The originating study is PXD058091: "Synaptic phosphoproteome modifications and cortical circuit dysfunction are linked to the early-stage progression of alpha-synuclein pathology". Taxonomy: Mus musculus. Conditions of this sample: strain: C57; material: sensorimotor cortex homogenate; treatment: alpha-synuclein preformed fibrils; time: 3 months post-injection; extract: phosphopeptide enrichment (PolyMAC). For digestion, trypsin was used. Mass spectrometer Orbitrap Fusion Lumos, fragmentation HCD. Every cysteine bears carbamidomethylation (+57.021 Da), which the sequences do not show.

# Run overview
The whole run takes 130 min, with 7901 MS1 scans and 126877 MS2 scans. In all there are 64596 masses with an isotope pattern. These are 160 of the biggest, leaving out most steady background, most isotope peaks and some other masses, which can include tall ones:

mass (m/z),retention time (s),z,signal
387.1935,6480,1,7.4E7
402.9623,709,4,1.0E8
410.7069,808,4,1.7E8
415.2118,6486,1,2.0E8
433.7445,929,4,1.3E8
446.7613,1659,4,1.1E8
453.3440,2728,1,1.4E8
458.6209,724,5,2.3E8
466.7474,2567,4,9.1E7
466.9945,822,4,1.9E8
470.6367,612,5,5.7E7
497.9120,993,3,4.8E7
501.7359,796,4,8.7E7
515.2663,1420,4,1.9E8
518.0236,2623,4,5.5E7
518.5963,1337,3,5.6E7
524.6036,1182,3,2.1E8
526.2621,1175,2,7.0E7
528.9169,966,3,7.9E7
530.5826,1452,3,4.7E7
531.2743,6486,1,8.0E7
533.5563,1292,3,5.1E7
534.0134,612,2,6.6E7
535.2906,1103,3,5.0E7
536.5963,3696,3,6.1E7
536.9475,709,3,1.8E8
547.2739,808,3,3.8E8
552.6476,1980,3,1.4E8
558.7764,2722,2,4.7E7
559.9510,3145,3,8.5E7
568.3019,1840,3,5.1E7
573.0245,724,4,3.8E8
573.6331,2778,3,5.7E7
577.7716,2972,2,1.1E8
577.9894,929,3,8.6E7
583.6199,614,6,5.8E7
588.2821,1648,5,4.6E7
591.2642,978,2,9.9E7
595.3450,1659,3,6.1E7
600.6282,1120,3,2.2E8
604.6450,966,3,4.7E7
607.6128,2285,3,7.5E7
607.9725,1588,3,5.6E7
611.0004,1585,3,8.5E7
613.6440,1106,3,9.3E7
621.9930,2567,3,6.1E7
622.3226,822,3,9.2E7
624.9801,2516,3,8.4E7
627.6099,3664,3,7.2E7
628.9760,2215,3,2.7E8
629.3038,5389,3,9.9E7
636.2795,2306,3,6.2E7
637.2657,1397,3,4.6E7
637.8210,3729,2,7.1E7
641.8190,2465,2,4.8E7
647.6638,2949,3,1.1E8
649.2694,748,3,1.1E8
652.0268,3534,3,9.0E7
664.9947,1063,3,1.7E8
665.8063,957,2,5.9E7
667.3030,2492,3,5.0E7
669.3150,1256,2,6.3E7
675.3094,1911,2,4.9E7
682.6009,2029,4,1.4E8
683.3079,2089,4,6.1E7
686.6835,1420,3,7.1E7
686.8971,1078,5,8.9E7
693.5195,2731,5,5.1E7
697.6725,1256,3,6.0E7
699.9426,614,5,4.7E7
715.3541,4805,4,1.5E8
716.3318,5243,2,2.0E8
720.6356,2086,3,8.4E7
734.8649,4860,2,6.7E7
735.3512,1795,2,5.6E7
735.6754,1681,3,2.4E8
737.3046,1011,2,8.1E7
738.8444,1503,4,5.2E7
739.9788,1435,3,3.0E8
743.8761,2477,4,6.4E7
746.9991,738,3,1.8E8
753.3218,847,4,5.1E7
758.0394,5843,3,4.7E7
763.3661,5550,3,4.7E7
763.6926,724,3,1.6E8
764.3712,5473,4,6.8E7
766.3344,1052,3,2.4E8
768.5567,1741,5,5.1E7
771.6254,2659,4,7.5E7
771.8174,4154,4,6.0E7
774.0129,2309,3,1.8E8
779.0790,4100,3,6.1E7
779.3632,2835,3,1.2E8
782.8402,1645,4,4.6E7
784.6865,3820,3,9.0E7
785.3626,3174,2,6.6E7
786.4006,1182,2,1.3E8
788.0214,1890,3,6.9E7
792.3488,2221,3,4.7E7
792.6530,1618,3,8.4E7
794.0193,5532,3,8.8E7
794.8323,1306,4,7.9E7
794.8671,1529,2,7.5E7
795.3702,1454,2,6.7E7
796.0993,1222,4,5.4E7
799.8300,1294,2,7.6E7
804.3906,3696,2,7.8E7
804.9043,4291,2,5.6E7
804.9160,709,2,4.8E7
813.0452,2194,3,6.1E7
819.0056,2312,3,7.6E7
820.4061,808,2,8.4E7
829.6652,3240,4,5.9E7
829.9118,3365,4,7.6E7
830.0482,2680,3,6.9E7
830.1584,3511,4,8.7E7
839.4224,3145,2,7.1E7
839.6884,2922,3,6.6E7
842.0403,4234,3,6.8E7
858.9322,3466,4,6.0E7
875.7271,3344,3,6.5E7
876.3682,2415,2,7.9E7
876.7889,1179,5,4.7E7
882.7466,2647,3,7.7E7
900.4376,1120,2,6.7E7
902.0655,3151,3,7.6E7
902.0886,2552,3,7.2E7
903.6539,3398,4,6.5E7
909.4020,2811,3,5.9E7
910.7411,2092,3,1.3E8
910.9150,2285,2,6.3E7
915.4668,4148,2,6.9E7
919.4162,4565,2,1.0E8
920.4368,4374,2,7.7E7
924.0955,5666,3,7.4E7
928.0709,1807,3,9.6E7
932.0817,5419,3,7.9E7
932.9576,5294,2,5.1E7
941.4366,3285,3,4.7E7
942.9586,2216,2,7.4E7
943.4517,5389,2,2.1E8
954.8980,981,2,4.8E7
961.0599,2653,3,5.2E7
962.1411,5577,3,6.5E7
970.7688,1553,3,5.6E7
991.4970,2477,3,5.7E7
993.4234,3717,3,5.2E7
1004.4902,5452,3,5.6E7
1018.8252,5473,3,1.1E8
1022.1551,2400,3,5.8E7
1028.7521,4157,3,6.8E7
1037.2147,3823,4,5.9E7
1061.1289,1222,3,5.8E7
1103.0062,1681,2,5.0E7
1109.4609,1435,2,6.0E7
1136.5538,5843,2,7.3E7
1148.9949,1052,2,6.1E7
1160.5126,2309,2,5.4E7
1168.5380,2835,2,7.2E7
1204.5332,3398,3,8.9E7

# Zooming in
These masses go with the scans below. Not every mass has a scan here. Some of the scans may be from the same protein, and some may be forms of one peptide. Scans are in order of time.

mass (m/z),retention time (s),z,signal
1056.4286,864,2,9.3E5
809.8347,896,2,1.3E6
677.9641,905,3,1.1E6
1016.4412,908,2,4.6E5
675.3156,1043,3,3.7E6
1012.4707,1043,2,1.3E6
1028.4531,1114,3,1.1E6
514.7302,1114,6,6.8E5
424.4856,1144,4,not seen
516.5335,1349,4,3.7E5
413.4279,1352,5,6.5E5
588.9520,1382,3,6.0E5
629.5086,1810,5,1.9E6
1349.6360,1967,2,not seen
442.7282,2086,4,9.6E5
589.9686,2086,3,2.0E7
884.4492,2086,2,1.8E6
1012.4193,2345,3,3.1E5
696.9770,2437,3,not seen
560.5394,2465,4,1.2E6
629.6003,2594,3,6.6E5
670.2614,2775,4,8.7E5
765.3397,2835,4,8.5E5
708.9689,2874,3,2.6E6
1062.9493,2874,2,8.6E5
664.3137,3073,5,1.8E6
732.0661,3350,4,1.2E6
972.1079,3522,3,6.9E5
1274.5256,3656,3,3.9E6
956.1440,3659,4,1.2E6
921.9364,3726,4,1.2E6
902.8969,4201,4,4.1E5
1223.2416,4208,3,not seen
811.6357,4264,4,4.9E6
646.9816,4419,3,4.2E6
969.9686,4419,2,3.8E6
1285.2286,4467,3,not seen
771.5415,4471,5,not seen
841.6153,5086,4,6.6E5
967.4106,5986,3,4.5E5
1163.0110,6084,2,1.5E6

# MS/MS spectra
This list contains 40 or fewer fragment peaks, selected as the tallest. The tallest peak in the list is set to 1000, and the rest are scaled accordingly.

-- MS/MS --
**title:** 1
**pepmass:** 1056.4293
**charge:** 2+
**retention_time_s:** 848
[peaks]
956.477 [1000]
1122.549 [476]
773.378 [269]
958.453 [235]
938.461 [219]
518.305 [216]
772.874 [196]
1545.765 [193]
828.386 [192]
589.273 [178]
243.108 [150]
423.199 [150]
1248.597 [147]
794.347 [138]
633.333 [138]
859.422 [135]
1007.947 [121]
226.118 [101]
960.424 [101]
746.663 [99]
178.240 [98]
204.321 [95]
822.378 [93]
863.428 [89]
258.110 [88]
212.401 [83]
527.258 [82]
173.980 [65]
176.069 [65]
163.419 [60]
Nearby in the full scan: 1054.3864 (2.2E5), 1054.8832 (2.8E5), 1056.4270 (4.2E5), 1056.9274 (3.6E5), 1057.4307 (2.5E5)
Proposed peptide: GGQEPAGAGS[+79.9663]PS[+79.9663]PPEDRNTK
Estimated confidence: 0.90
From: Protocadherin 1 (Pcdh1, F7BJK1)
Marked peaks:
mz,ion
226.12,PAG internal
243.11,b3
258.11,QE internal
518.31,y4
633.33,y5
794.35,b10-H3PO4
859.42,y7
938.46,y8-H2O
956.48,y8
1122.55,y10-H3PO4

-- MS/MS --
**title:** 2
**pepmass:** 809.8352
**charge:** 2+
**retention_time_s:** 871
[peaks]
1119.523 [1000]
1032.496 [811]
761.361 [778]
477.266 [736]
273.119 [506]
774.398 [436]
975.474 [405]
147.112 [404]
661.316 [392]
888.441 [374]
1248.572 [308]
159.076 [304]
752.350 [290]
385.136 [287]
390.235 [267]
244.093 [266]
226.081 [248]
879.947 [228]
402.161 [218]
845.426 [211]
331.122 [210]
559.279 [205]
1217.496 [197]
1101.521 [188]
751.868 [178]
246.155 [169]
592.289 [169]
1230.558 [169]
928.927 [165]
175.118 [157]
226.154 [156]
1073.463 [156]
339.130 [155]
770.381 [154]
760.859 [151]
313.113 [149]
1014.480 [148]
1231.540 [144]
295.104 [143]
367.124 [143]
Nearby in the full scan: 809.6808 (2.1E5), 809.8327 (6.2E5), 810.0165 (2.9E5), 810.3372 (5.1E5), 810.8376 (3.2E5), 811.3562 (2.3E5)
Proposed peptide: TGNESGSNLS[+79.9663]DSGSVK
Estimated confidence: 0.99
From: CAP-Gly domain-containing linker protein 2 (Clip2, Q9Z0H8)
Marked peaks:
mz,ion
147.11,y1
159.08,b2
226.08,NE-H2O internal
244.09,NE internal
273.12,b3
313.11,NES-H2O internal
331.12,NES internal
385.14,b4-NH3
390.24,y4
402.16,b4
477.27,y5
592.29,y6
661.32,y7-H3PO4
774.40,y8-H3PO4
888.44,y9-H3PO4
975.47,y10-H3PO4
1032.50,y11-H3PO4
1119.52,y12-H3PO4
1217.50,y12
1248.57,y13-H3PO4

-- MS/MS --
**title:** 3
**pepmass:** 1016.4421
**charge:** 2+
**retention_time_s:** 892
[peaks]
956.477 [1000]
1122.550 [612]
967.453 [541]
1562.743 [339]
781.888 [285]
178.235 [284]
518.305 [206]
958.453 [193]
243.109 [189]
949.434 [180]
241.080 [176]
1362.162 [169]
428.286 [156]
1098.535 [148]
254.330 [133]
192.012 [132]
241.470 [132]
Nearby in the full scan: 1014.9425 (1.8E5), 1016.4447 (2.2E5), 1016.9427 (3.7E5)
Compared with scan 1, the neutral mass is about 79.97 Da lighter. Shared peaks include scan 1's b3, y4 and y8.
Proposed peptide: GGQEPAGAGSPS[+79.9663]PPEDRNTK
Estimated confidence: 0.90
From: Protocadherin 1 (Pcdh1, F7BJK1)
Marked peaks:
mz,ion
243.11,b3
518.31,y4
781.89,y16-H3PO4++
956.48,y8
967.45,precursor-H3PO4++
1122.55,y10-H3PO4
1562.74,y16-H3PO4

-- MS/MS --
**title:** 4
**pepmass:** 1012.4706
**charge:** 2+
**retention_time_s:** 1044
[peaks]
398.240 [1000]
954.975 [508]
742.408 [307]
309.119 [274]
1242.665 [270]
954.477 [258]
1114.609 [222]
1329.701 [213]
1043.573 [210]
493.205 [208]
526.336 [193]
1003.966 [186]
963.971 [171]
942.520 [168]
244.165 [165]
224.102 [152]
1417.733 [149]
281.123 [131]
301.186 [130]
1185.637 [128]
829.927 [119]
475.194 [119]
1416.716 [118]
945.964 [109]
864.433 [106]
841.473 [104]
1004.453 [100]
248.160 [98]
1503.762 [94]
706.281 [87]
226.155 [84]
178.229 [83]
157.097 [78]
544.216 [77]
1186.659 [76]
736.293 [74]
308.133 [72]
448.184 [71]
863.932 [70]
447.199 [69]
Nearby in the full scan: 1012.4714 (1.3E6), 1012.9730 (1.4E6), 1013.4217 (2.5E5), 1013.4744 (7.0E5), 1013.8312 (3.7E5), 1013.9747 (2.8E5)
Proposed peptide: QAS[+79.9663]GPSSSGAATTVSEKPGPK
Estimated confidence: 0.95
From: CAP-Gly domain-containing linker protein 2 (Clip2, Q9Z0H8)
Marked peaks:
mz,ion
226.16,y2-H2O
244.17,y2
301.19,y3
398.24,y4
526.34,y5
742.41,y7
841.47,y8
863.93,y19-H3PO4++
864.43,y19-H3PO4++ isotope
942.52,y9
1003.97,precursor-NH3++
1043.57,y10
1114.61,y11
1185.64,y12
1242.67,y13
1329.70,y14
1416.72,y15
1503.76,y16

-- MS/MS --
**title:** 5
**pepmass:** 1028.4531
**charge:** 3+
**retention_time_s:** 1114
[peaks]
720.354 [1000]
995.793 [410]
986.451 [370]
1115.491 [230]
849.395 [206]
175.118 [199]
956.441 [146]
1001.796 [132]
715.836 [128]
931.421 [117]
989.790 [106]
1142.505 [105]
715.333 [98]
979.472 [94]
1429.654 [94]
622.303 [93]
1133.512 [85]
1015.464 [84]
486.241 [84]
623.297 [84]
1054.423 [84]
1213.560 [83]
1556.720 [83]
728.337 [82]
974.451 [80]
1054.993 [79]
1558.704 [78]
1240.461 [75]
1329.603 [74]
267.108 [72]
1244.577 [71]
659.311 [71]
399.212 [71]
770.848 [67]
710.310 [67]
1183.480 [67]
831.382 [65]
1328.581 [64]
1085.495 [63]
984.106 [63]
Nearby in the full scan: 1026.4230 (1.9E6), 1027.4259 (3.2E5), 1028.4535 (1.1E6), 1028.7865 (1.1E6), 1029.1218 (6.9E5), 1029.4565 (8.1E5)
Proposed peptide: SASQERS[+79.9663]LDEGVSVEGEKEHEPHSSHR
Estimated confidence: 0.85
Close rivals: SAS[+79.9663]QERSLDEGVSVEGEKEHEPHSSHR, probability 0.10; S[+79.9663]ASQERSLDEGVSVEGEKEHEPHSSHR, probability 0.05
From: Voltage-dependent R-type calcium channel subunit alpha-1E (Cacna1e, Q61290)
Marked peaks (best match):
mz,ion
175.12,y1
267.11,EH internal
399.21,y3
486.24,y4
622.30,y10++
623.30,y5
659.31,b6
715.33,y12++
715.84,y12++ isotope
720.35,y6
728.34,b7-H3PO4
770.85,y13-H2O++
831.38,y7-H2O
849.40,y7
956.44,b9-H3PO4
986.45,y8
995.79,precursor-H3PO4+++
1015.46,y18++
1054.42,b9
1085.50,b10-H3PO4
1115.49,y9
1133.51,b21-H3PO4++
1142.51,b11-H3PO4
1183.48,b10
1240.46,b11
1429.65,y12
1556.72,b15-H3PO4
1558.70,y13

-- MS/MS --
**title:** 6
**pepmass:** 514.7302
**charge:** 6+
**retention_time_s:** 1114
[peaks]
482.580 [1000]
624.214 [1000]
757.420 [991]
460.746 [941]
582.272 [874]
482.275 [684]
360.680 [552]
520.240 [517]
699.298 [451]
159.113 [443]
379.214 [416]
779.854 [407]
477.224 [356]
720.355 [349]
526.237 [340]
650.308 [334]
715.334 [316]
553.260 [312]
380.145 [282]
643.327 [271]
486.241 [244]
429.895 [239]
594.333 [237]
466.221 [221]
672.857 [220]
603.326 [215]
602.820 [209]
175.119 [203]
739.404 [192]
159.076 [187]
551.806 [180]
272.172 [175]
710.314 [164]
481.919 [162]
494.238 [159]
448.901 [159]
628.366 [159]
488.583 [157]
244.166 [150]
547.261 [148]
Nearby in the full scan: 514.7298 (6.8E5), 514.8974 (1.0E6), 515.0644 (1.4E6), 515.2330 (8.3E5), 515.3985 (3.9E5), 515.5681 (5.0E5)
Proposed peptide: SAS[+79.9663]QERSLDEGVSVEGEKEHEPHSSHR
Estimated confidence: 0.40
Close rivals: SASQERS[+79.9663]LDEGVSVEGEKEHEPHSSHR, probability 0.35; S[+79.9663]ASQERSLDEGVSVEGEKEHEPHSSHR, probability 0.10
From: Voltage-dependent R-type calcium channel subunit alpha-1E (Cacna1e, Q61290)
Marked peaks (best match):
mz,ion
159.08,b2
175.12,y1
360.68,y6++
477.22,y12+++
486.24,y4
520.24,y13+++
553.26,y14+++
582.27,y15+++
715.33,y12++
720.36,y6
779.85,y13++

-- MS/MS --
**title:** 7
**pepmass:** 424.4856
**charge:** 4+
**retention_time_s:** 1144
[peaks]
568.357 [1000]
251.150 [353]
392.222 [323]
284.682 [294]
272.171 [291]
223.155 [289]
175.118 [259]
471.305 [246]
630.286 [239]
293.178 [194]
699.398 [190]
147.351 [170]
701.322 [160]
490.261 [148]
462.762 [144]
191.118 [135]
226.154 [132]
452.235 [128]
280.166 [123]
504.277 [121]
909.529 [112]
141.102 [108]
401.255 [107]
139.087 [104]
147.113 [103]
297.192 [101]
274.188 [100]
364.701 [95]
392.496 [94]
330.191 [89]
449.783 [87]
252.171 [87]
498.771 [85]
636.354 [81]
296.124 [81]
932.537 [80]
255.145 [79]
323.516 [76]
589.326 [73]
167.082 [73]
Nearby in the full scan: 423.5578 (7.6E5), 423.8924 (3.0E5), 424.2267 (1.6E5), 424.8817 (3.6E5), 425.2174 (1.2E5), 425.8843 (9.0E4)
Proposed peptide: PPAKPKS[+79.9663]PLMPAKPR
Estimated confidence: 0.90
From: Myelin-associated oligodendrocyte basic protein (Mobp, Q9D2P8)
Marked peaks:
mz,ion
175.12,y1
226.15,KP internal
255.15,y2-NH3
272.17,y2
284.68,y5++
297.19,PAK internal
449.78,b9-H3PO4++
471.31,y4
490.26,b9-NH3++
498.77,b9++
568.36,y5
699.40,y6
909.53,y8

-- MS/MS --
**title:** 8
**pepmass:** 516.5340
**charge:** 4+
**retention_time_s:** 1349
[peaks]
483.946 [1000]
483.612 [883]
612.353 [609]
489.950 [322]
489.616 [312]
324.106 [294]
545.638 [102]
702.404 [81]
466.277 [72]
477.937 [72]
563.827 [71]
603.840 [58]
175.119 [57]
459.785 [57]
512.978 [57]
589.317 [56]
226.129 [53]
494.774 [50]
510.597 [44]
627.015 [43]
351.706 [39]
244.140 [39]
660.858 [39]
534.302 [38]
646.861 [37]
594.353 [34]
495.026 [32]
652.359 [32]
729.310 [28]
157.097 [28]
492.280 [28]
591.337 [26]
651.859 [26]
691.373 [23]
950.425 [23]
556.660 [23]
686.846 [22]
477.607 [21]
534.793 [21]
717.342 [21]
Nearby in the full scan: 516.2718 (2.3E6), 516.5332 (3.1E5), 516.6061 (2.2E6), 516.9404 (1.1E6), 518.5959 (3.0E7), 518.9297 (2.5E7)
Proposed peptide: S[+79.9663]PLMPAKPRSPPRPAKPR
Estimated confidence: 0.50
Close rivals: SPLMPAKPRS[+79.9663]PPRPAKPR, probability 0.10
From: Myelin-associated oligodendrocyte basic protein (Mobp, Q9D2P8), if the peptide is right
Marked peaks (best match):
mz,ion
175.12,y1
459.79,y8++

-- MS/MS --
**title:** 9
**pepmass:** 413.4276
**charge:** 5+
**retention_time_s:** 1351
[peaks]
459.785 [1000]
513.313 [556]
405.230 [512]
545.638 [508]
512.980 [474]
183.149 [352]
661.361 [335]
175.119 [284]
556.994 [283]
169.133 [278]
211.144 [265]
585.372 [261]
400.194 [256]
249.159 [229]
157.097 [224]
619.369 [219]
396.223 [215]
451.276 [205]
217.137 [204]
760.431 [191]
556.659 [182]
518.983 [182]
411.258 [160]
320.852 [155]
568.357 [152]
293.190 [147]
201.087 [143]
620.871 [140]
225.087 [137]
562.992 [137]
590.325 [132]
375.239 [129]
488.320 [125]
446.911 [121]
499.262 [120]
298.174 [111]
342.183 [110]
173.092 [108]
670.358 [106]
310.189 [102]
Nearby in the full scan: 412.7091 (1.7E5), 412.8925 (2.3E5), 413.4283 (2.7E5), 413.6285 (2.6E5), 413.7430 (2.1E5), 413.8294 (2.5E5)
Proposed peptide: SPLMPAKPRS[+79.9663]PPRPAKPR
Estimated confidence: 0.85
From: Myelin-associated oligodendrocyte basic protein (Mobp, Q9D2P8)
Marked peaks:
mz,ion
157.10,a2
175.12,y1
298.17,b3
342.18,PLM internal
411.26,y7++
446.91,y11+++
451.28,y8-NH3++
459.79,y8++
499.26,b13+++
545.64,y14+++
568.36,y5
620.87,y11-H3PO4++
760.43,y13-H2O++

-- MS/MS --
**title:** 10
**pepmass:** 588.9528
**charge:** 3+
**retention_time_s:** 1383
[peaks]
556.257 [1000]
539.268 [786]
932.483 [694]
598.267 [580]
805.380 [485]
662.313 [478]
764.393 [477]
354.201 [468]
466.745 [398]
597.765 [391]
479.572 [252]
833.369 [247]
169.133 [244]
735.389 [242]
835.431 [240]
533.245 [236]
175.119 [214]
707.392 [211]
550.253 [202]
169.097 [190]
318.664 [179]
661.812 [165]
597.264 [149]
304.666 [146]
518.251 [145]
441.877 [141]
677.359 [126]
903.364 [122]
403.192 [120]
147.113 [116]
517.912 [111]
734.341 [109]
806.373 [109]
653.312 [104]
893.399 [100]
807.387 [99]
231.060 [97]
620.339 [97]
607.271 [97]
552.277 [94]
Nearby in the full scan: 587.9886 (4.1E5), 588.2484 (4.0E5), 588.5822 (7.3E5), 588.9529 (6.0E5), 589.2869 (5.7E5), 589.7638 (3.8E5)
Proposed peptide: NRQGT[+79.9663]PVPASGPAAAYK
Estimated confidence: 0.99
From: Voltage-dependent R-type calcium channel subunit alpha-1E (Cacna1e, Q61290)
Marked peaks:
mz,ion
147.11,y1
318.66,b6-H3PO4++
466.75,y10++
539.27,b5-H3PO4
620.34,y6
677.36,y7
735.39,b7-H3PO4
764.39,y8
833.37,b7
835.43,y9
932.48,y10

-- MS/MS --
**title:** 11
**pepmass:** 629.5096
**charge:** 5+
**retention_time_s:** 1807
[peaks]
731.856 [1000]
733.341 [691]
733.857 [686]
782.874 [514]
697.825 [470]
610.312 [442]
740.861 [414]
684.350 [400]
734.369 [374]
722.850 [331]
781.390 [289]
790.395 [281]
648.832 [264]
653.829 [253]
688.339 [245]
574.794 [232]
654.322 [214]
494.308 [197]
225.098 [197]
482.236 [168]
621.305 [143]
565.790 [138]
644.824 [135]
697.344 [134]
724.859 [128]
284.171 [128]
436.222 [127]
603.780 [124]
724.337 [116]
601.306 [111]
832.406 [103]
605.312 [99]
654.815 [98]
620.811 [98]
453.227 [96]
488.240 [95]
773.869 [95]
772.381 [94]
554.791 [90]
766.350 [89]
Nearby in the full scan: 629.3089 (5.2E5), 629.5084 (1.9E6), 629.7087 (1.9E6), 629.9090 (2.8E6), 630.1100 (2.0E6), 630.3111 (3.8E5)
Proposed peptide: HSSPVGRPSVGSASSSVVASTSGSKEGS[+79.9663]PLHK
Estimated confidence: 0.75
Close rivals: HSSPVGRPSVGSASSSVVASTS[+79.9663]GSKEGSPLHK, probability 0.10; HSSPVGRPSVGSASSSVVASTSGS[+79.9663]KEGSPLHK, probability 0.05
From: CAP-Gly domain-containing linker protein 2 (Clip2, Q9Z0H8)
Marked peaks (best match):
mz,ion
225.10,b2
284.17,y2
436.22,b14+++
488.24,y8++
494.31,y4
554.79,y11-H3PO4++
565.79,b12-H2O++
574.79,b12++
601.31,b13-H2O++
603.78,y11++
605.31,y12-H3PO4++
610.31,b13++
644.82,b14-H2O++
648.83,y13-H3PO4++
653.83,b14++
684.35,y14-H3PO4++
688.34,b15-H2O++
697.34,b15++
697.83,y13++
724.34,y14-H2O++
731.86,b16-H2O++
733.34,y14++
740.86,b16++
773.87,y15-H2O++
781.39,b17-H2O++
782.87,y15++
790.40,b17++
832.41,y16++

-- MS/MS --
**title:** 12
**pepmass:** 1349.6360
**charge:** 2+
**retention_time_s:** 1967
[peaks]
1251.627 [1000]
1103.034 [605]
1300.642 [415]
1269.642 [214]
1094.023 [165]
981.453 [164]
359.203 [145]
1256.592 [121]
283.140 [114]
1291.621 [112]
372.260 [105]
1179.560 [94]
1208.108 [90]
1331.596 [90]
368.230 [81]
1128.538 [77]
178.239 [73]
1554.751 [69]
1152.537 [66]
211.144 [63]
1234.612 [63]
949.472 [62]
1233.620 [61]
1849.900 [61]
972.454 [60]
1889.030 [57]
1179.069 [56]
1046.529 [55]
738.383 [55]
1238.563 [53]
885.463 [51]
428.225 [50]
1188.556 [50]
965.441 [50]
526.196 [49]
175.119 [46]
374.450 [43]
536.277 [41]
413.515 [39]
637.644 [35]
Proposed peptide: GGAPLPPSGS[+79.9663]KDQAVGAGGEFGGHDKPK
Estimated confidence: 0.45
Close rivals: GGAPLPPS[+79.9663]GSKDQAVGAGGEFGGHDKPK, probability 0.45
From: Vesicular inhibitory amino acid transporter (Slc32a1, O35633)
Marked peaks (best match):
mz,ion
283.14,b4
372.26,y3
738.38,y7
885.46,y8
1046.53,b12-H3PO4
1103.03,y23-H3PO4++
1128.54,y11
1179.07,b26-H3PO4++
1208.11,y25-H3PO4++
1256.59,y13
1300.64,precursor-H3PO4++
1554.75,y16

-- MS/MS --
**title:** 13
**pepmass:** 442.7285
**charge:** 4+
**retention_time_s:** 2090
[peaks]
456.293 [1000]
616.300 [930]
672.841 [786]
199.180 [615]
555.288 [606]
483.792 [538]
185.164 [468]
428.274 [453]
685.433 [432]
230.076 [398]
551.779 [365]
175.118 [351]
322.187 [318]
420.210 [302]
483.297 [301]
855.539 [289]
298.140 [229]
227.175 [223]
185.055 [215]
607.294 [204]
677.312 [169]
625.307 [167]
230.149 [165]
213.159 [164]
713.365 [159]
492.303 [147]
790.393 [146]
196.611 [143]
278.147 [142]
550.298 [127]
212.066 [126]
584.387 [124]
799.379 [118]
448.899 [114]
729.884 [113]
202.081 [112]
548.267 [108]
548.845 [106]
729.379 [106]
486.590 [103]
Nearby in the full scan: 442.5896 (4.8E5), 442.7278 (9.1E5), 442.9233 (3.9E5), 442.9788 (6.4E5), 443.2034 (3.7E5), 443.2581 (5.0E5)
Proposed peptide: VLLLEANRHS[+79.9663]PGPER
Estimated confidence: 0.90
From: CAP-Gly domain-containing linker protein 2 (Clip2, Q9Z0H8)
Marked peaks:
mz,ion
175.12,y1
185.16,a2
213.16,b2
278.15,y5++
551.78,y10-H3PO4++
555.29,y5
616.30,y11-H3PO4++
672.84,y12-H3PO4++
729.38,y13-H3PO4++
729.88,y13-H3PO4++ isotope

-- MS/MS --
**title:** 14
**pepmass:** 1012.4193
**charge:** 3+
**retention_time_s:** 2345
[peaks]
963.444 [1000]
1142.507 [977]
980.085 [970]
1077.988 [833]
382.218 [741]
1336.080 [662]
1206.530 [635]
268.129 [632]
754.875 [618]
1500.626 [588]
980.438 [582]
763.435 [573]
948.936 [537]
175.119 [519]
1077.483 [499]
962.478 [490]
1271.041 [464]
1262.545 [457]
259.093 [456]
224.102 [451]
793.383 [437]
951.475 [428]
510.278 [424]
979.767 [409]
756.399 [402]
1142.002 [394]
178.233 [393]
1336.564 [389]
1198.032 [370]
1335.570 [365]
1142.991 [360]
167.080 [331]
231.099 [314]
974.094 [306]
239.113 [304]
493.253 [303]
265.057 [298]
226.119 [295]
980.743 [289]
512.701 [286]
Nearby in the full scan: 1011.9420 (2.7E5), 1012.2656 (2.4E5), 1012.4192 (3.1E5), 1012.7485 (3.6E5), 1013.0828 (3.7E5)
Proposed peptide: S[+79.9663]PTEEEEEEEEEGEETISEPRPHTR
Estimated confidence: 0.90
From: BRISC and BRCA1-A complex member 1 (Babam1, Q3UI43)
Marked peaks:
mz,ion
167.08,b2-H3PO4
175.12,y1
231.10,TE internal
239.11,HT internal
259.09,EE internal
265.06,b2
268.13,b3-H3PO4
382.22,y6++
493.25,y4-NH3
510.28,y4
754.88,y13++
763.44,y6
962.48,y8-NH3
1077.48,y18++
1077.99,y18++ isotope
1142.00,y19++
1142.51,y19++ isotope
1206.53,y20++
1262.55,y21-NH3++
1271.04,y21++
1335.57,y22++
1336.08,y22++ isotope

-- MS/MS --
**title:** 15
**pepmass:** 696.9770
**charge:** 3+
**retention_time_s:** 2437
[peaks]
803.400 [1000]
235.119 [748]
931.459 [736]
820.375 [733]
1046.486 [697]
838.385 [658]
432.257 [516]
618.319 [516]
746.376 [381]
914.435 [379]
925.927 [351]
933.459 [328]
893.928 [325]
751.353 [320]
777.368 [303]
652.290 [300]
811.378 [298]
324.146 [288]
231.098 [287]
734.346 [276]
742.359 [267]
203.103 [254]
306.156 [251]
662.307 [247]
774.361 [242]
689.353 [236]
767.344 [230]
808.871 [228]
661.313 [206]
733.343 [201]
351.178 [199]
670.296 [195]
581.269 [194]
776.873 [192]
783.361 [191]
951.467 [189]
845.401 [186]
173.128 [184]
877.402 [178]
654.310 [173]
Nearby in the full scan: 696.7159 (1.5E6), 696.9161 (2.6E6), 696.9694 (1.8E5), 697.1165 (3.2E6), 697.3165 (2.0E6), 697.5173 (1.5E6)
Proposed peptide: RMAM[+15.9949]GVSALTHSPSSSS[+79.9663]ISS
Estimated confidence: 0.15
Close rivals: RM[+15.9949]AMGVSALTHSPSSSS[+79.9663]ISS, probability 0.10; RM[+15.9949]AMGVSALTHS[+79.9663]PSSSSISS, probability 0.10; RM[+15.9949]AMGVSALTHSPSSSSIS[+79.9663]S, probability 0.05
From: CAP-Gly domain-containing linker protein 2 (Clip2, Q9Z0H8), if the peptide is right
Marked peaks (best match):
mz,ion
662.31,b6
733.34,y8-H3PO4
783.36,y16-H2O++
808.87,b16++
820.38,b8
933.46,b9

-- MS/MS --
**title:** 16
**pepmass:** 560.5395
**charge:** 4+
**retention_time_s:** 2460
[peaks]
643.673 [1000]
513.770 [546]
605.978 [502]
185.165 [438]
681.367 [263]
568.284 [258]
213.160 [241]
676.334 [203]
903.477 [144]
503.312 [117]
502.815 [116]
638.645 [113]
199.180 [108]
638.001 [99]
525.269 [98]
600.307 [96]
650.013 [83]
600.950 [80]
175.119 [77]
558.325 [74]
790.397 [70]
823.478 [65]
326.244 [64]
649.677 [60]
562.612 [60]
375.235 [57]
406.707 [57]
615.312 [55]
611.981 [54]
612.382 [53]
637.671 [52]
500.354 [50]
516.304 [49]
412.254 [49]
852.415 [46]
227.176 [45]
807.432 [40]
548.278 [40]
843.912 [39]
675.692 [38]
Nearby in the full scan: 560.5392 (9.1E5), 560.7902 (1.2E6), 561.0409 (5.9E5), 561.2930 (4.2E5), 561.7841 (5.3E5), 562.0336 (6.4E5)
Against scan 13, this peptide measures about 471.24 Da heavier. Recurring here: scan 13's b2 and y1. Shifted by that mass, divided by the ion's charge: that scan's y5++ to 513.77 (y9++ here).
Proposed peptide: VLLLEANRHS[+79.9663]PGPERDLSR
Estimated confidence: 0.90
From: CAP-Gly domain-containing linker protein 2 (Clip2, Q9Z0H8)
Marked peaks:
mz,ion
175.12,y1
185.17,a2
213.16,b2
326.24,b3
375.24,y3
513.77,y9++
548.28,y10-H3PO4++
558.33,b10-H3PO4++
638.65,y16+++
676.33,y17+++

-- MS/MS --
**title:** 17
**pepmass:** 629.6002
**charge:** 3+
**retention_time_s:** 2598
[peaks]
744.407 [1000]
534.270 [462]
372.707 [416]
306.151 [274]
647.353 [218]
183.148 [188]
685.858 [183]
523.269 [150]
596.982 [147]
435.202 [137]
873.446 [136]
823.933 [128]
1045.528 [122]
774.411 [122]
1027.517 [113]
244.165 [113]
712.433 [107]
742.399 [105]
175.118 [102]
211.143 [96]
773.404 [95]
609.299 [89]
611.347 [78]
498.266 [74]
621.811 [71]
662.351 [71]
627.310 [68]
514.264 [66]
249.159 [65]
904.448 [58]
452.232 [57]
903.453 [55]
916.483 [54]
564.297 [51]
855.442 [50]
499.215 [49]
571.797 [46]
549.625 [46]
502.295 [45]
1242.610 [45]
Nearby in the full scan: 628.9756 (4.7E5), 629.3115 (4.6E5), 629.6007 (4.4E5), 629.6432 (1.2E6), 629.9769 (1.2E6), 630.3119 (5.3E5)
Proposed peptide: NKSNEDQS[+79.9663]MGNWQIR
Estimated confidence: 0.40
Close rivals: NKS[+79.9663]NEDQSMGNWQIR, probability 0.20
From: Prelamin-A/C (Lmna, P48678), if the peptide is right
Marked peaks (best match):
mz,ion
175.12,y1
773.40,y6
904.45,y7

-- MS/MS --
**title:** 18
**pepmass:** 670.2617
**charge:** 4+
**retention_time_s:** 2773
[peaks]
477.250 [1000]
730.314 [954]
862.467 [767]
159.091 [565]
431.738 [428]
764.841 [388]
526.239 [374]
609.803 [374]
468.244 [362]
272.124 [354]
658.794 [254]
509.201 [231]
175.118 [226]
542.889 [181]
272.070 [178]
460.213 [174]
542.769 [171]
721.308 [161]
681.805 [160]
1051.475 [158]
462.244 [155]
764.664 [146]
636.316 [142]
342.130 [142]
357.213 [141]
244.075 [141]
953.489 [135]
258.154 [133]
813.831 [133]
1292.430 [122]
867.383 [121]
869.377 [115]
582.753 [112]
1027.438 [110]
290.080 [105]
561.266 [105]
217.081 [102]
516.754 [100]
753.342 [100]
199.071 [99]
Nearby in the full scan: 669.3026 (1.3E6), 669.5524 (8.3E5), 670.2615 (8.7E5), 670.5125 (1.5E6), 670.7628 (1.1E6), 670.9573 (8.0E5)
Proposed peptide: ECSEFGHSDTCWMPGQSS[+79.9663]PSRR
Estimated confidence: 0.65
Close rivals: ECSEFGHSDTCWMPGQS[+79.9663]SPSRR, probability 0.25
From: Protocadherin 1 (Pcdh1, F7BJK1)
Marked peaks (best match):
mz,ion
159.09,Imm-W
175.12,y1
258.15,y4++
272.07,b2-H2O
290.08,b2
477.25,y9-H3PO4++
526.24,y9++
542.77,y10-H3PO4++
582.75,y10-H2O++
867.38,y15-H3PO4++
953.49,y9-H3PO4
1051.48,y9
1292.43,b11-H2O

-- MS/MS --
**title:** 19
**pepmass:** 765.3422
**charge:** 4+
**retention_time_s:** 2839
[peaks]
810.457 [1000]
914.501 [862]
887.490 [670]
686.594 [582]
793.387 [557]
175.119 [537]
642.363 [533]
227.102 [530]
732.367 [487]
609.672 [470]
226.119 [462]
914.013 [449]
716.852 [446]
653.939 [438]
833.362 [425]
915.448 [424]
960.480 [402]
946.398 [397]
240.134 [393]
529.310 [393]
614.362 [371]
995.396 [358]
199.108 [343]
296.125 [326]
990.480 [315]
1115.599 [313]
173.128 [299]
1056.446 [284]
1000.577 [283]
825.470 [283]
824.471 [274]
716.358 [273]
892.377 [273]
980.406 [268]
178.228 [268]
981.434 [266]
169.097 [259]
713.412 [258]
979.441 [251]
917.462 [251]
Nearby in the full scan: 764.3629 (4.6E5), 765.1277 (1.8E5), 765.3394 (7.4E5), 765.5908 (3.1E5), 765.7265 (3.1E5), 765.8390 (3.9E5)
Proposed peptide: S[+79.9663]RTEAMTRDSSDEHCVDISSVGTPLAR selected as M+1
Estimated confidence: 0.30
Close rivals: SRTEAMTRDSS[+79.9663]DEHCVDISSVGTPLAR selected as M+1, probability 0.10; SRTEAMTRDS[+79.9663]SDEHCVDISSVGTPLAR selected as M+1, probability 0.10; SRT[+79.9663]EAMTRDSSDEHCVDISSVGTPLAR selected as M+1, probability 0.05
From: Voltage-dependent R-type calcium channel subunit alpha-1E (Cacna1e, Q61290), if the peptide is right
Marked peaks (best match):
mz,ion
175.12,y1
614.36,y6
686.59,b17+++
887.49,y9
915.45,b8-H3PO4
980.41,b17-H3PO4++
1000.58,y10
1115.60,y11

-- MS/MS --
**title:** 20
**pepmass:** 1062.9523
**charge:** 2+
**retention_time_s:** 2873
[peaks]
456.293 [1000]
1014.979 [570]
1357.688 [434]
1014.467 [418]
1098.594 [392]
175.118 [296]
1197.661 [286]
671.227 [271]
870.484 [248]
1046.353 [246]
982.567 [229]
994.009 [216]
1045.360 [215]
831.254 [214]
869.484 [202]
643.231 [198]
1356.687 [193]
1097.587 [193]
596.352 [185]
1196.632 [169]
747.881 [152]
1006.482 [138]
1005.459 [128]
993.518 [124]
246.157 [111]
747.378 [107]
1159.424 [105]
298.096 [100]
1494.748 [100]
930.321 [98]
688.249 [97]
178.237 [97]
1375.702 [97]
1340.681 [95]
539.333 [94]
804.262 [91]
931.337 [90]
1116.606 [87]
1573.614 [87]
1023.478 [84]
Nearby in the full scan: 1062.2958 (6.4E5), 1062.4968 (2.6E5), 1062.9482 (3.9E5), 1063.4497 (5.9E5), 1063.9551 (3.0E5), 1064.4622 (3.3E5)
Proposed peptide: DSSDEHCVDISSVGT[+79.9663]PLAR
Estimated confidence: 0.98
From: Voltage-dependent R-type calcium channel subunit alpha-1E (Cacna1e, Q61290)
Marked peaks:
mz,ion
175.12,y1
246.16,y2
298.10,HC internal
456.29,y4
539.33,y5-H3PO4
596.35,y6-H3PO4
643.23,a6
671.23,b6
747.38,y14-H3PO4++
747.88,y14-H3PO4++ isotope
831.25,b7
869.48,y9-H3PO4
930.32,b8
982.57,y10-H3PO4
1045.36,b9
1097.59,y11-H3PO4
1356.69,y13-H3PO4

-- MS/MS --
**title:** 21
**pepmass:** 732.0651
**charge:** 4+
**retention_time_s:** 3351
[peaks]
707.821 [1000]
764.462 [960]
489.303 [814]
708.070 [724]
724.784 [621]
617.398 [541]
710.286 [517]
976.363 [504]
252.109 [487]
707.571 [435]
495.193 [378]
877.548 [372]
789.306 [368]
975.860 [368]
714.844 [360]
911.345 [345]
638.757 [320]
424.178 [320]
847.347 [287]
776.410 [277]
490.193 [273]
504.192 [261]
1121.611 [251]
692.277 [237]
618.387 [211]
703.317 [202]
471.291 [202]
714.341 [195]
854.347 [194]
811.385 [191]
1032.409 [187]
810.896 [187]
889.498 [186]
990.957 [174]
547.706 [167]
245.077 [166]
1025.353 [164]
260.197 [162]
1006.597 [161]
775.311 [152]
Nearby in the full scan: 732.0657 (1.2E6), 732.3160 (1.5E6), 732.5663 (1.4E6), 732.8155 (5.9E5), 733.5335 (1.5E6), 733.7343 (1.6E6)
Proposed peptide: HNQDSQHCSLS[+79.9663]GDEEDELFKGATLK
Estimated confidence: 0.95
From: FK506-binding protein 15 (Fkbp15, Q6P9Q6)
Marked peaks:
mz,ion
245.08,DE internal
252.11,b2
260.20,y2
424.18,b7++
471.29,y5-H2O
489.30,y5
495.19,b4
504.19,b8++
547.71,b9++
617.40,y6
638.76,b11-H3PO4++
692.28,b6-H2O
707.57,precursor-H3PO4++++
707.82,precursor-H3PO4++++ isotope
708.07,precursor-H3PO4++++ 2nd isotope
710.29,b6
724.78,b13-H3PO4++
764.46,y7
789.31,b14-H3PO4++
810.90,y15-H3PO4++
847.35,b7
877.55,y8
911.35,b16-H3PO4++
975.86,b17-H3PO4++
976.36,b17-H3PO4++ isotope
990.96,y18-H3PO4++
1006.60,y9
1032.41,b18-H3PO4++
1121.61,y10

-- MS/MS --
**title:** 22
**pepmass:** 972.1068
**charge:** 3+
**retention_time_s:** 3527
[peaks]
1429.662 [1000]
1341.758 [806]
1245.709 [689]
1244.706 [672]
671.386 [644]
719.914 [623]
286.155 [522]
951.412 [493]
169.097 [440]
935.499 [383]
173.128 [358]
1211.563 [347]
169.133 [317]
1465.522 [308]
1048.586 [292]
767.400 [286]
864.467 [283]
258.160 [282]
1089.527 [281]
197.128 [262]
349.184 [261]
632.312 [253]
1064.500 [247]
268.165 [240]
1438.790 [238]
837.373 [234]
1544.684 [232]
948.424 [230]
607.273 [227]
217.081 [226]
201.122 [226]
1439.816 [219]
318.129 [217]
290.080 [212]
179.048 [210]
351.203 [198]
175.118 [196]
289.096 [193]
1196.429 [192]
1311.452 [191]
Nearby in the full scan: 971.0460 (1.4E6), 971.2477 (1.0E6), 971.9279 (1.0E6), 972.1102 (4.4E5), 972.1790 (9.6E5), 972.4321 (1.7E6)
Proposed peptide: TNGKGS[+79.9663]PEEQSPSPVQFINSTGAGDSSR
Estimated confidence: 0.25
Close rivals: TNGKGSPEEQS[+79.9663]PSPVQFINSTGAGDSSR, probability 0.15; T[+79.9663]NGKGSPEEQSPSPVQFINSTGAGDSSR, probability 0.10; TNGKGSPEEQSPS[+79.9663]PVQFINSTGAGDSSR, probability 0.05
From: Centrosomal protein of 41 kDa (Cep41, Q99NF3), if the peptide is right
Marked peaks (best match):
mz,ion
175.12,y1
349.18,y3
837.37,y9
951.41,y10
1064.50,y11
1211.56,y12

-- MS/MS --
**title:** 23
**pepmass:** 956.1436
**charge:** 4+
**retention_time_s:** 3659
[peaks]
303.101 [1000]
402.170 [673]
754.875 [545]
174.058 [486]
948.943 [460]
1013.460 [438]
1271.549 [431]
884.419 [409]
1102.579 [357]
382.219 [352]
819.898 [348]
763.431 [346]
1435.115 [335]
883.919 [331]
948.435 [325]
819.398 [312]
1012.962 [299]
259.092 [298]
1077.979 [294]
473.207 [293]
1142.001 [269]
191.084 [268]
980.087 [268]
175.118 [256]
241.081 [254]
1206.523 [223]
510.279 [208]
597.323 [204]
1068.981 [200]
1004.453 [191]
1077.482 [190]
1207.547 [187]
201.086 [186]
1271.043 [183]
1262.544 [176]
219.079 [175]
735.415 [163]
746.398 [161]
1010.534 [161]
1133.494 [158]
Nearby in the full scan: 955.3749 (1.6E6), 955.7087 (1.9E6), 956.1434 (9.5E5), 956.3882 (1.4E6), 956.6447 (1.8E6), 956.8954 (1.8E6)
Relative to scan 14, this peptide measures about 786.31 Da heavier. Recurring here: that scan's y4, y6, y6++, y13++, y18++, y19++, y20++ and y21++.
Proposed peptide: [+42.0106]-MEVAEANS[+79.9663]PTEEEEEEEEEGEETISEPRPHTR
Estimated confidence: 0.90
Close rivals: [+42.0106]-MEVAEANSPT[+79.9663]EEEEEEEEEGEETISEPRPHTR, probability 0.05
From: BRISC and BRCA1-A complex member 1 (Babam1, Q3UI43)
Marked peaks (best match):
mz,ion
174.06,b1
175.12,y1
201.09,AE internal
241.08,EE-H2O internal
259.09,EE internal
303.10,b2
382.22,y6++
402.17,b3
473.21,b4
510.28,y4
597.32,y10++
746.40,y6-NH3
754.88,y13++
763.43,y6
819.40,y14++
819.90,y14++ isotope
883.92,y15++
884.42,y15++ isotope
948.44,y16++
948.94,y16++ isotope
1004.45,y17-NH3++
1012.96,y17++
1013.46,y17++ isotope
1077.48,y18++
1077.98,y18++ isotope
1133.49,y19-NH3++
1142.00,y19++
1206.52,y20++
1262.54,y21-NH3++
1271.04,y21++
1271.55,y21++ isotope

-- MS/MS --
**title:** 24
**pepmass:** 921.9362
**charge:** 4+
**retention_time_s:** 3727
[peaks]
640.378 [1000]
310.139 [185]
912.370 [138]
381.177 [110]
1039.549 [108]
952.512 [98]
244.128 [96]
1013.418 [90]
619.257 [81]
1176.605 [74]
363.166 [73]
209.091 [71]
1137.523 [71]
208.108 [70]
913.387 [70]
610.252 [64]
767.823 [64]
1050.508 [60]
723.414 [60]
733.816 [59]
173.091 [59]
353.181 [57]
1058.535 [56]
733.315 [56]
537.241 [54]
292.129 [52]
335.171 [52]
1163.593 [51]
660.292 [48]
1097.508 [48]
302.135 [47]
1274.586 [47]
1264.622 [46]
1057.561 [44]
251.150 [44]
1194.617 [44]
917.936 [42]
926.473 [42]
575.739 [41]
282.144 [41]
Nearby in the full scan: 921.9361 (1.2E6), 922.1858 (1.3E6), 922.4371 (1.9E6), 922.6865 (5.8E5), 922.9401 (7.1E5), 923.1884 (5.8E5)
Proposed peptide: QPTAEGSGSDTHSVESLTAQNLSLHSGTAT[+79.9663]PPLTGR
Estimated confidence: 0.40
Close rivals: QPTAEGS[+79.9663]GSDTHSVESLTAQNLSLHSGTATPPLTGR, probability 0.05; QPTAEGSGS[+79.9663]DTHSVESLTAQNLSLHSGTATPPLTGR, probability 0.05
From: CAP-Gly domain-containing linker protein 2 (Clip2, Q9Z0H8), if the peptide is right
Marked peaks (best match):
mz,ion
173.09,TA internal
208.11,b2-H2O
209.09,b2-NH3
251.15,LH internal
302.14,TAE internal
310.14,b3-NH3
381.18,b4-NH3
575.74,b12-H2O++
619.26,b13-H2O++
640.38,y6
723.41,y7-H3PO4
733.32,b15-H2O++
733.82,b15-NH3++
912.37,b10-H2O
952.51,y10-H3PO4
1013.42,b11-H2O
1039.55,y11-H3PO4
1050.51,y10
1097.51,b22-NH3++
1137.52,y11
1176.61,y12-H3PO4
1274.59,y12

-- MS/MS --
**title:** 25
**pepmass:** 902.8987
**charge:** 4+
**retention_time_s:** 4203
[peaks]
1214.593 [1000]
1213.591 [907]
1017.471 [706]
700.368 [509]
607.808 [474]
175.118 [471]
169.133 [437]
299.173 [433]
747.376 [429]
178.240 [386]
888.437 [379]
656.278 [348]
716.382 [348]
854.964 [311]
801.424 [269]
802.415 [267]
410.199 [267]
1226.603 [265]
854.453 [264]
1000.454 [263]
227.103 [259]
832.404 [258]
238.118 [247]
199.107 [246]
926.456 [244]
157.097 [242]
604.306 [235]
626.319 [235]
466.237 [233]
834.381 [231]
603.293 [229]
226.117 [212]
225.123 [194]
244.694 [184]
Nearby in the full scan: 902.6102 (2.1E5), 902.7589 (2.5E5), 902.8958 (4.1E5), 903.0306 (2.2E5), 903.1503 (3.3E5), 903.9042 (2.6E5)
Proposed peptide: QGLQMDILKS[+79.9663]EGEPCGDEGAEAPVEGDIHYQR
Estimated confidence: 0.90
From: Vesicular inhibitory amino acid transporter (Slc32a1, O35633)
Marked peaks:
mz,ion
175.12,y1
299.17,b3
410.20,b4-NH3
466.24,y3
603.29,y4
656.28,b6-NH3
716.38,y5
888.44,y7
1000.45,y8-NH3
1017.47,y8
1213.59,y10
1214.59,y10 isotope

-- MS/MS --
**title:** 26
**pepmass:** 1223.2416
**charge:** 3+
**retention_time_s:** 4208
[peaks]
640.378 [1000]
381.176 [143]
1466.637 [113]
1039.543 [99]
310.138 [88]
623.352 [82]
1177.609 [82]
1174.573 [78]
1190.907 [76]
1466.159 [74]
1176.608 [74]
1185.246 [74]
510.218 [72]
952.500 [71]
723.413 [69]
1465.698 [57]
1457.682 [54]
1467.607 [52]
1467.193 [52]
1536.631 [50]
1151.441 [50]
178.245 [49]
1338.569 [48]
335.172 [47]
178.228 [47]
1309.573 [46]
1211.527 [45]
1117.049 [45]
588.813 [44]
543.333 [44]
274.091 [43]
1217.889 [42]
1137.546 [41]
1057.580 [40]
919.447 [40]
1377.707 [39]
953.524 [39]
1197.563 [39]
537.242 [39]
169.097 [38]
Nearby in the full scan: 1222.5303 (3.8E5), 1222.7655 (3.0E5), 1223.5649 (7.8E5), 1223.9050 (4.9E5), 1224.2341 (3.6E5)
Proposed peptide: [-17.0265]-QPTAEGSGSDTHSVESLTAQNLSLHSGTAT[+79.9663]PPLTGR
Estimated confidence: 0.75
Close rivals: [-17.0265]-QPTAEGSGSDTHSVESLTAQNLSLHS[+79.9663]GTATPPLTGR, probability 0.05; [-17.0265]-QPTAEGSGSDTHSVESLTAQNLSLHSGT[+79.9663]ATPPLTGR, probability 0.05
From: CAP-Gly domain-containing linker protein 2 (Clip2, Q9Z0H8)
Marked peaks (best match):
mz,ion
310.14,b3
381.18,b4
510.22,b5
543.33,y5
588.81,y12-H3PO4++
623.35,y6-NH3
640.38,y6
723.41,y7-H3PO4
952.50,y19-H3PO4++
1039.54,y11-H3PO4
1137.55,y11
1151.44,b12
1176.61,y12-H3PO4
1177.61,y12-H3PO4 isotope
1197.56,b24++
1457.68,y14-NH3
1465.70,b30-H3PO4++
1536.63,b16-NH3

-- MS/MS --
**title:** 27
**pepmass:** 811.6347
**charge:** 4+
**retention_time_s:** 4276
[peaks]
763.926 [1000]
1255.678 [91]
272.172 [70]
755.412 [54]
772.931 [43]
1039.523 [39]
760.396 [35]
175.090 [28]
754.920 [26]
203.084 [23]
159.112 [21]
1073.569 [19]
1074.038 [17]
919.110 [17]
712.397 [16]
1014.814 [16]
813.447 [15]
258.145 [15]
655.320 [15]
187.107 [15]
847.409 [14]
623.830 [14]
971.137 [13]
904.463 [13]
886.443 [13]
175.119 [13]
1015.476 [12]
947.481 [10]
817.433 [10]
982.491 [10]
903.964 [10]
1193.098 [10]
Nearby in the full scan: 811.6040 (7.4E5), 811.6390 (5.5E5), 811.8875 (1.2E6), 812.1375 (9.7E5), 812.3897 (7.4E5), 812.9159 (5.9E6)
Proposed peptide: MAMGVSALTHS[+79.9663]PSSSSISSVSSVASSVGGRPSR
Estimated confidence: 0.80
From: CAP-Gly domain-containing linker protein 2 (Clip2, Q9Z0H8), if the peptide is right
Marked peaks:
mz,ion
175.09,a2
175.12,y1
203.08,b2
623.83,y13++
760.40,y16++
903.96,y19++
904.46,y19++ isotope
947.48,y20++
982.49,y21-NH3++
1039.52,y22++
1074.04,y23-H3PO4++
1193.10,y25-H3PO4++

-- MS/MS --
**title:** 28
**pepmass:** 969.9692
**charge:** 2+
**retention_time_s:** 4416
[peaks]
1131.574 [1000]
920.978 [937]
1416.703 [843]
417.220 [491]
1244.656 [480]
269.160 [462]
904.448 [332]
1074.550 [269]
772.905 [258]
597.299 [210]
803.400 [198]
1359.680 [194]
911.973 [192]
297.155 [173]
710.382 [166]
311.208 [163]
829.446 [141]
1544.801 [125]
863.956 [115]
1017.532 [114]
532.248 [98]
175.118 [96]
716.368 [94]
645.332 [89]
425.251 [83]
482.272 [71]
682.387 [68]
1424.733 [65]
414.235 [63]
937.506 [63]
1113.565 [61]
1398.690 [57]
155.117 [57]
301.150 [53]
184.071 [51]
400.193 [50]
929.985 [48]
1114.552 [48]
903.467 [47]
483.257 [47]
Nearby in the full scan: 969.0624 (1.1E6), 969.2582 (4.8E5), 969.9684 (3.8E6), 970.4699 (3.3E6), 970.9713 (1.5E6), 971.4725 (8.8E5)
Proposed peptide: GGS[+79.9663]LKGDIGGLTSALDNQR
Estimated confidence: 0.99
From: Voltage-dependent R-type calcium channel subunit alpha-1E (Cacna1e, Q61290)
Marked peaks:
mz,ion
175.12,y1
184.07,b3-H3PO4
297.16,b4-H3PO4
301.15,KGD internal
400.19,y3-NH3
414.24,LKGD internal
417.22,y3
425.25,b5-H3PO4
482.27,b6-H3PO4
532.25,y4
597.30,b7-H3PO4
645.33,y5
710.38,b8-H3PO4
716.37,y6
772.91,y15++
803.40,y7
829.45,y16++
863.96,y17-H3PO4++
904.45,y8
920.98,precursor-H3PO4++
937.51,b11-H3PO4
1017.53,y9
1074.55,y10
1113.57,y11-H2O
1114.55,y11-NH3
1131.57,y11
1244.66,y12
1359.68,y13
1398.69,y14-H2O
1416.70,y14
1424.73,b16-H3PO4
1544.80,y15

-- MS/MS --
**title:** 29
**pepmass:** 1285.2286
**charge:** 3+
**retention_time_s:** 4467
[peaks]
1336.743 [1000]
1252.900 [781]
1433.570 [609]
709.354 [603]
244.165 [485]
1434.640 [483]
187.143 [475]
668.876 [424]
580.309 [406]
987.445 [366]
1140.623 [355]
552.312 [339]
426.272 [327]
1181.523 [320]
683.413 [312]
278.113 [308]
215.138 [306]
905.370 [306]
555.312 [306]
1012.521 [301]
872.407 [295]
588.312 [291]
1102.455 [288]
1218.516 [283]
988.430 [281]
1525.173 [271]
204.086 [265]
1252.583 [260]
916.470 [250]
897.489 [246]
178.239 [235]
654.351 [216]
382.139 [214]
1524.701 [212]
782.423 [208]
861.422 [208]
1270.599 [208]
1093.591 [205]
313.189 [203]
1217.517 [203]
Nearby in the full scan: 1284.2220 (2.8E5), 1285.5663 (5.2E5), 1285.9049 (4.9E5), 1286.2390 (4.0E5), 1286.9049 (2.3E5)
Proposed peptide: TLLDHEYDDDSEYNVDSYNMPVKDVDKELS[+79.9663]PK
Estimated confidence: 0.99
From: Clavesin-2 (Clvs2, Q8BG92)
Marked peaks:
mz,ion
187.14,a2
215.14,b2
244.17,y2
278.11,YN internal
313.19,y3-H3PO4
426.27,y4-H3PO4
552.31,a5
555.31,y5-H3PO4
580.31,b5
668.88,y12-H3PO4++
683.41,y6-H3PO4
709.35,b6
872.41,b7
897.49,y8-H3PO4
905.37,b15++
916.47,y16-H3PO4++
987.45,b8
1012.52,y9-H3PO4
1102.46,b9
1140.62,y10-H3PO4
1217.52,b10
1218.52,b10 isotope
1252.58,precursor-H3PO4+++
1336.74,y12-H3PO4
1433.57,b12

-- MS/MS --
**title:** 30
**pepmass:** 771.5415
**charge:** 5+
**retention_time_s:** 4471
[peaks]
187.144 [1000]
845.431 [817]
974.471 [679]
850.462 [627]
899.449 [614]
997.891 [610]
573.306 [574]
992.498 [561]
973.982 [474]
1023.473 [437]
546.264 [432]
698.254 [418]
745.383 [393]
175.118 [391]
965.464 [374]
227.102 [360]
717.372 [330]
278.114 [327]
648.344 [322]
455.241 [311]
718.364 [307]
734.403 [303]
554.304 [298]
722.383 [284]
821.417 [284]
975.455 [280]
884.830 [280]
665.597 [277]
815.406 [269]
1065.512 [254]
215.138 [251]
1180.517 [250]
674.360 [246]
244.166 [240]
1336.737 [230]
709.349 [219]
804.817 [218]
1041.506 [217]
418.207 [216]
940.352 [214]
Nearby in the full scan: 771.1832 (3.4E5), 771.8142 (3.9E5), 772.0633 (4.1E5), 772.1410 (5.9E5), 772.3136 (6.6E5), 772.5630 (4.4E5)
The same neutral mass as scan 29, in a different charge state and at about the same time. Recurring here: scan 29's b2, b6 and y2.
Proposed peptide: TLLDHEYDDDSEYNVDSYNMPVKDVDKELS[+79.9663]PK
Estimated confidence: 0.60
From: Clavesin-2 (Clvs2, Q8BG92), if the peptide is right
Marked peaks:
mz,ion
187.14,a2
215.14,b2
244.17,y2
709.35,b6
734.40,y13-H3PO4++
965.46,y16++
973.98,y17-H3PO4++
997.89,b17-NH3++
1336.74,y12-H3PO4

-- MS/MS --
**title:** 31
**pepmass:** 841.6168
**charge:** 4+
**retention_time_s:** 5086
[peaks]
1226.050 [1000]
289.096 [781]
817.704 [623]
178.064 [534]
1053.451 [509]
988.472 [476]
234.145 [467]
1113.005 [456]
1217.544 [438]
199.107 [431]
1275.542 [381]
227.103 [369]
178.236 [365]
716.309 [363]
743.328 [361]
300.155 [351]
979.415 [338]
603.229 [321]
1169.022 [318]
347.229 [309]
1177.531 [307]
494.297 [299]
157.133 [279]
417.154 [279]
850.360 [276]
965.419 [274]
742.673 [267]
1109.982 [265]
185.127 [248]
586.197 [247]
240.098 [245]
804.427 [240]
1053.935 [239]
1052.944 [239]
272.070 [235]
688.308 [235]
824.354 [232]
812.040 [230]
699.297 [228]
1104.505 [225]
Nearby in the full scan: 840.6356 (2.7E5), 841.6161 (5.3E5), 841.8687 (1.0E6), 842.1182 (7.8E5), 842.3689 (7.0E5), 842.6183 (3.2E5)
Proposed peptide: CQQEGLVPEGS[+79.9663]ADEERDHWQQFYFLSK
Estimated confidence: 0.90
From: F-box only protein 2 (Fbxo2, Q80UW2)
Marked peaks:
mz,ion
234.15,y2
272.07,b2-NH3
289.10,b2
300.16,EGL internal
347.23,y3
417.15,b3
494.30,y4
586.20,b5-NH3
688.31,a6
716.31,b6
804.43,y6
850.36,y20+++
1113.01,y18-H3PO4++
1177.53,y19-H3PO4++
1226.05,y20-H3PO4++

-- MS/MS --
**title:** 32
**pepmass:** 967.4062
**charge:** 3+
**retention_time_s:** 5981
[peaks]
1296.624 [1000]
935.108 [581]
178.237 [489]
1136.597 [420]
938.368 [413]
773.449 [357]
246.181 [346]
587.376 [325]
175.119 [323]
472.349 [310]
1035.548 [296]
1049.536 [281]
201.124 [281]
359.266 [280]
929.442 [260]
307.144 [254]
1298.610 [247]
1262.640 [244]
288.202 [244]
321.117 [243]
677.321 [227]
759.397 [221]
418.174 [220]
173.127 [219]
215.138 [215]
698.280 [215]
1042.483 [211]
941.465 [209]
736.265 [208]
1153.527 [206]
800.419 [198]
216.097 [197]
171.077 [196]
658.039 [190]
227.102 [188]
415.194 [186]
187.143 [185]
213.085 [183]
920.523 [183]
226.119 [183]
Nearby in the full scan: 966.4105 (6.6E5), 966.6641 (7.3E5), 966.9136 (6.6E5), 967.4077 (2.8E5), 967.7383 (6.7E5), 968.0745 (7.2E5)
Proposed peptide: QACS[+79.9663]PCSSQSSSSGICTDFWDLLVK
Estimated confidence: 0.55
Close rivals: QACSPCS[+79.9663]SQSSSSGICTDFWDLLVK, probability 0.05; QACSPCSS[+79.9663]QSSSSGICTDFWDLLVK, probability 0.05; QACSPCSSQS[+79.9663]SSSGICTDFWDLLVK, probability 0.05
From: E3 ubiquitin-protein ligase HUWE1 (Huwe1, Q7TMY8), if the peptide is right
Marked peaks (best match):
mz,ion
246.18,y2
359.27,y3
415.19,WDL internal
418.17,SGIC internal
472.35,y4
587.38,y5
773.45,y6
920.52,y7
1035.55,y8
1136.60,y9
1296.62,y10

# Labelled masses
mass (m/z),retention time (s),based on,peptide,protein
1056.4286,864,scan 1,GGQEPAGAGS[+79.9663]PS[+79.9663]PPEDRNTK,Pcdh1
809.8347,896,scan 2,TGNESGSNLS[+79.9663]DSGSVK,Clip2
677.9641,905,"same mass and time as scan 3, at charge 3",GGQEPAGAGSPS[+79.9663]PPEDRNTK,Pcdh1
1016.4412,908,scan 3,GGQEPAGAGSPS[+79.9663]PPEDRNTK,Pcdh1
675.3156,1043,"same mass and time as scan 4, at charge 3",QAS[+79.9663]GPSSSGAATTVSEKPGPK,Clip2
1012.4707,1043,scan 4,QAS[+79.9663]GPSSSGAATTVSEKPGPK,Clip2
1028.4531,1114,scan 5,SASQERS[+79.9663]LDEGVSVEGEKEHEPHSSHR (site uncertain),Cacna1e
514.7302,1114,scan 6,SAS[+79.9663]QERSLDEGVSVEGEKEHEPHSSHR (site uncertain),Cacna1e
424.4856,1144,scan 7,PPAKPKS[+79.9663]PLMPAKPR,Mobp
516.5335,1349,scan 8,S[+79.9663]PLMPAKPRSPPRPAKPR (only a guess),"Mobp, if the peptide is right"
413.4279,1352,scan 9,SPLMPAKPRS[+79.9663]PPRPAKPR,Mobp
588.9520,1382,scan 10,NRQGT[+79.9663]PVPASGPAAAYK,Cacna1e
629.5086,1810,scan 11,HSSPVGRPSVGSASSSVVASTSGSKEGS[+79.9663]PLHK (site uncertain),Clip2
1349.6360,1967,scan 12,GGAPLPPSGS[+79.9663]KDQAVGAGGEFGGHDKPK (site uncertain),Slc32a1
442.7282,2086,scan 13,VLLLEANRHS[+79.9663]PGPER,Clip2
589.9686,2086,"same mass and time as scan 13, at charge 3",VLLLEANRHS[+79.9663]PGPER,Clip2
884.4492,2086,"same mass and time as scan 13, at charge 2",VLLLEANRHS[+79.9663]PGPER,Clip2
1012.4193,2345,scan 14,S[+79.9663]PTEEEEEEEEEGEETISEPRPHTR,Babam1
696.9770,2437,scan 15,RMAM[+15.9949]GVSALTHSPSSSS[+79.9663]ISS (only a guess),"Clip2, if the peptide is right"
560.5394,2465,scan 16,VLLLEANRHS[+79.9663]PGPERDLSR,Clip2
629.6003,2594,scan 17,NKSNEDQS[+79.9663]MGNWQIR (only a guess),"Lmna, if the peptide is right"
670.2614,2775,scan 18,ECSEFGHSDTCWMPGQSS[+79.9663]PSRR (site uncertain),Pcdh1
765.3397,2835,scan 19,S[+79.9663]RTEAMTRDSSDEHCVDISSVGTPLAR selected as M+1 (only a guess),"Cacna1e, if the peptide is right"
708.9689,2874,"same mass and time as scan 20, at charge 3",DSSDEHCVDISSVGT[+79.9663]PLAR,Cacna1e
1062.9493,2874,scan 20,DSSDEHCVDISSVGT[+79.9663]PLAR,Cacna1e
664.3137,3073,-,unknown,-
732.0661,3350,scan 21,HNQDSQHCSLS[+79.9663]GDEEDELFKGATLK,Fkbp15
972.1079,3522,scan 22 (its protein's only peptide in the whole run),TNGKGS[+79.9663]PEEQSPSPVQFINSTGAGDSSR (only a guess),"Cep41, if the peptide is right (rests on one peptide)"
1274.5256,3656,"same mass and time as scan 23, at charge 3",[+42.0106]-MEVAEANS[+79.9663]PTEEEEEEEEEGEETISEPRPHTR (site uncertain),Babam1
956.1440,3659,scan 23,[+42.0106]-MEVAEANS[+79.9663]PTEEEEEEEEEGEETISEPRPHTR (site uncertain),Babam1
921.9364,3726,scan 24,QPTAEGSGSDTHSVESLTAQNLSLHSGTAT[+79.9663]PPLTGR (only a guess),"Clip2, if the peptide is right"
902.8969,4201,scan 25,QGLQMDILKS[+79.9663]EGEPCGDEGAEAPVEGDIHYQR,Slc32a1
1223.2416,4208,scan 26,[-17.0265]-QPTAEGSGSDTHSVESLTAQNLSLHSGTAT[+79.9663]PPLTGR (site uncertain),Clip2
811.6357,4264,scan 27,MAMGVSALTHS[+79.9663]PSSSSISSVSSVASSVGGRPSR (uncertain),"Clip2, if the peptide is right"
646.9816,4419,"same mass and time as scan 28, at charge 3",GGS[+79.9663]LKGDIGGLTSALDNQR,Cacna1e
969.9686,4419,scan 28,GGS[+79.9663]LKGDIGGLTSALDNQR,Cacna1e
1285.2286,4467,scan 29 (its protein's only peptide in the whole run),TLLDHEYDDDSEYNVDSYNMPVKDVDKELS[+79.9663]PK,Clvs2 (rests on one peptide)
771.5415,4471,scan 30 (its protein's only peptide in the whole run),TLLDHEYDDDSEYNVDSYNMPVKDVDKELS[+79.9663]PK (uncertain),"Clvs2, if the peptide is right (rests on one peptide)"
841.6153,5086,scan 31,CQQEGLVPEGS[+79.9663]ADEERDHWQQFYFLSK,Fbxo2
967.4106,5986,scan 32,QACS[+79.9663]PCSSQSSSSGICTDFWDLLVK (uncertain),"Huwe1, if the peptide is right"
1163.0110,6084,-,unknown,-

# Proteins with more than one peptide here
- Scans 1, 3 and 18: 2 peptides of Protocadherin 1 (Pcdh1, F7BJK1). These scans cover residues 962-983 and 1001-1020 of its 1077 residues.
- Scans 2, 4, 11, 13, 16 and 26: 6 peptides of CAP-Gly domain-containing linker protein 2 (Clip2, Q9Z0H8). These scans cover residues 16-68, 149-184, 199-214 and 915-933 of its 1047 residues. Scans 15, 24 and 27 may belong here too.
- Scans 5, 6, 10, 20 and 28: 4 peptides of Voltage-dependent R-type calcium channel subunit alpha-1E (Cacna1e, Q61290). These scans cover residues 25-41, 427-445, 854-872 and 942-968 of its 2272 residues. Scan 19 may belong here too.
- Scans 7 and 9: 2 peptides of Myelin-associated oligodendrocyte basic protein (Mobp, Q9D2P8). These scans cover residues 92-115 of its 170 residues. Scan 8 may belong here too.
- Scans 12 and 25: 2 peptides of Vesicular inhibitory amino acid transporter (Slc32a1, O35633). These scans cover residues 56-115 of its 525 residues.
- Scans 14 and 23: 2 peptides of BRISC and BRCA1-A complex member 1 (Babam1, Q3UI43). These scans cover residues 1-32 of its 333 residues.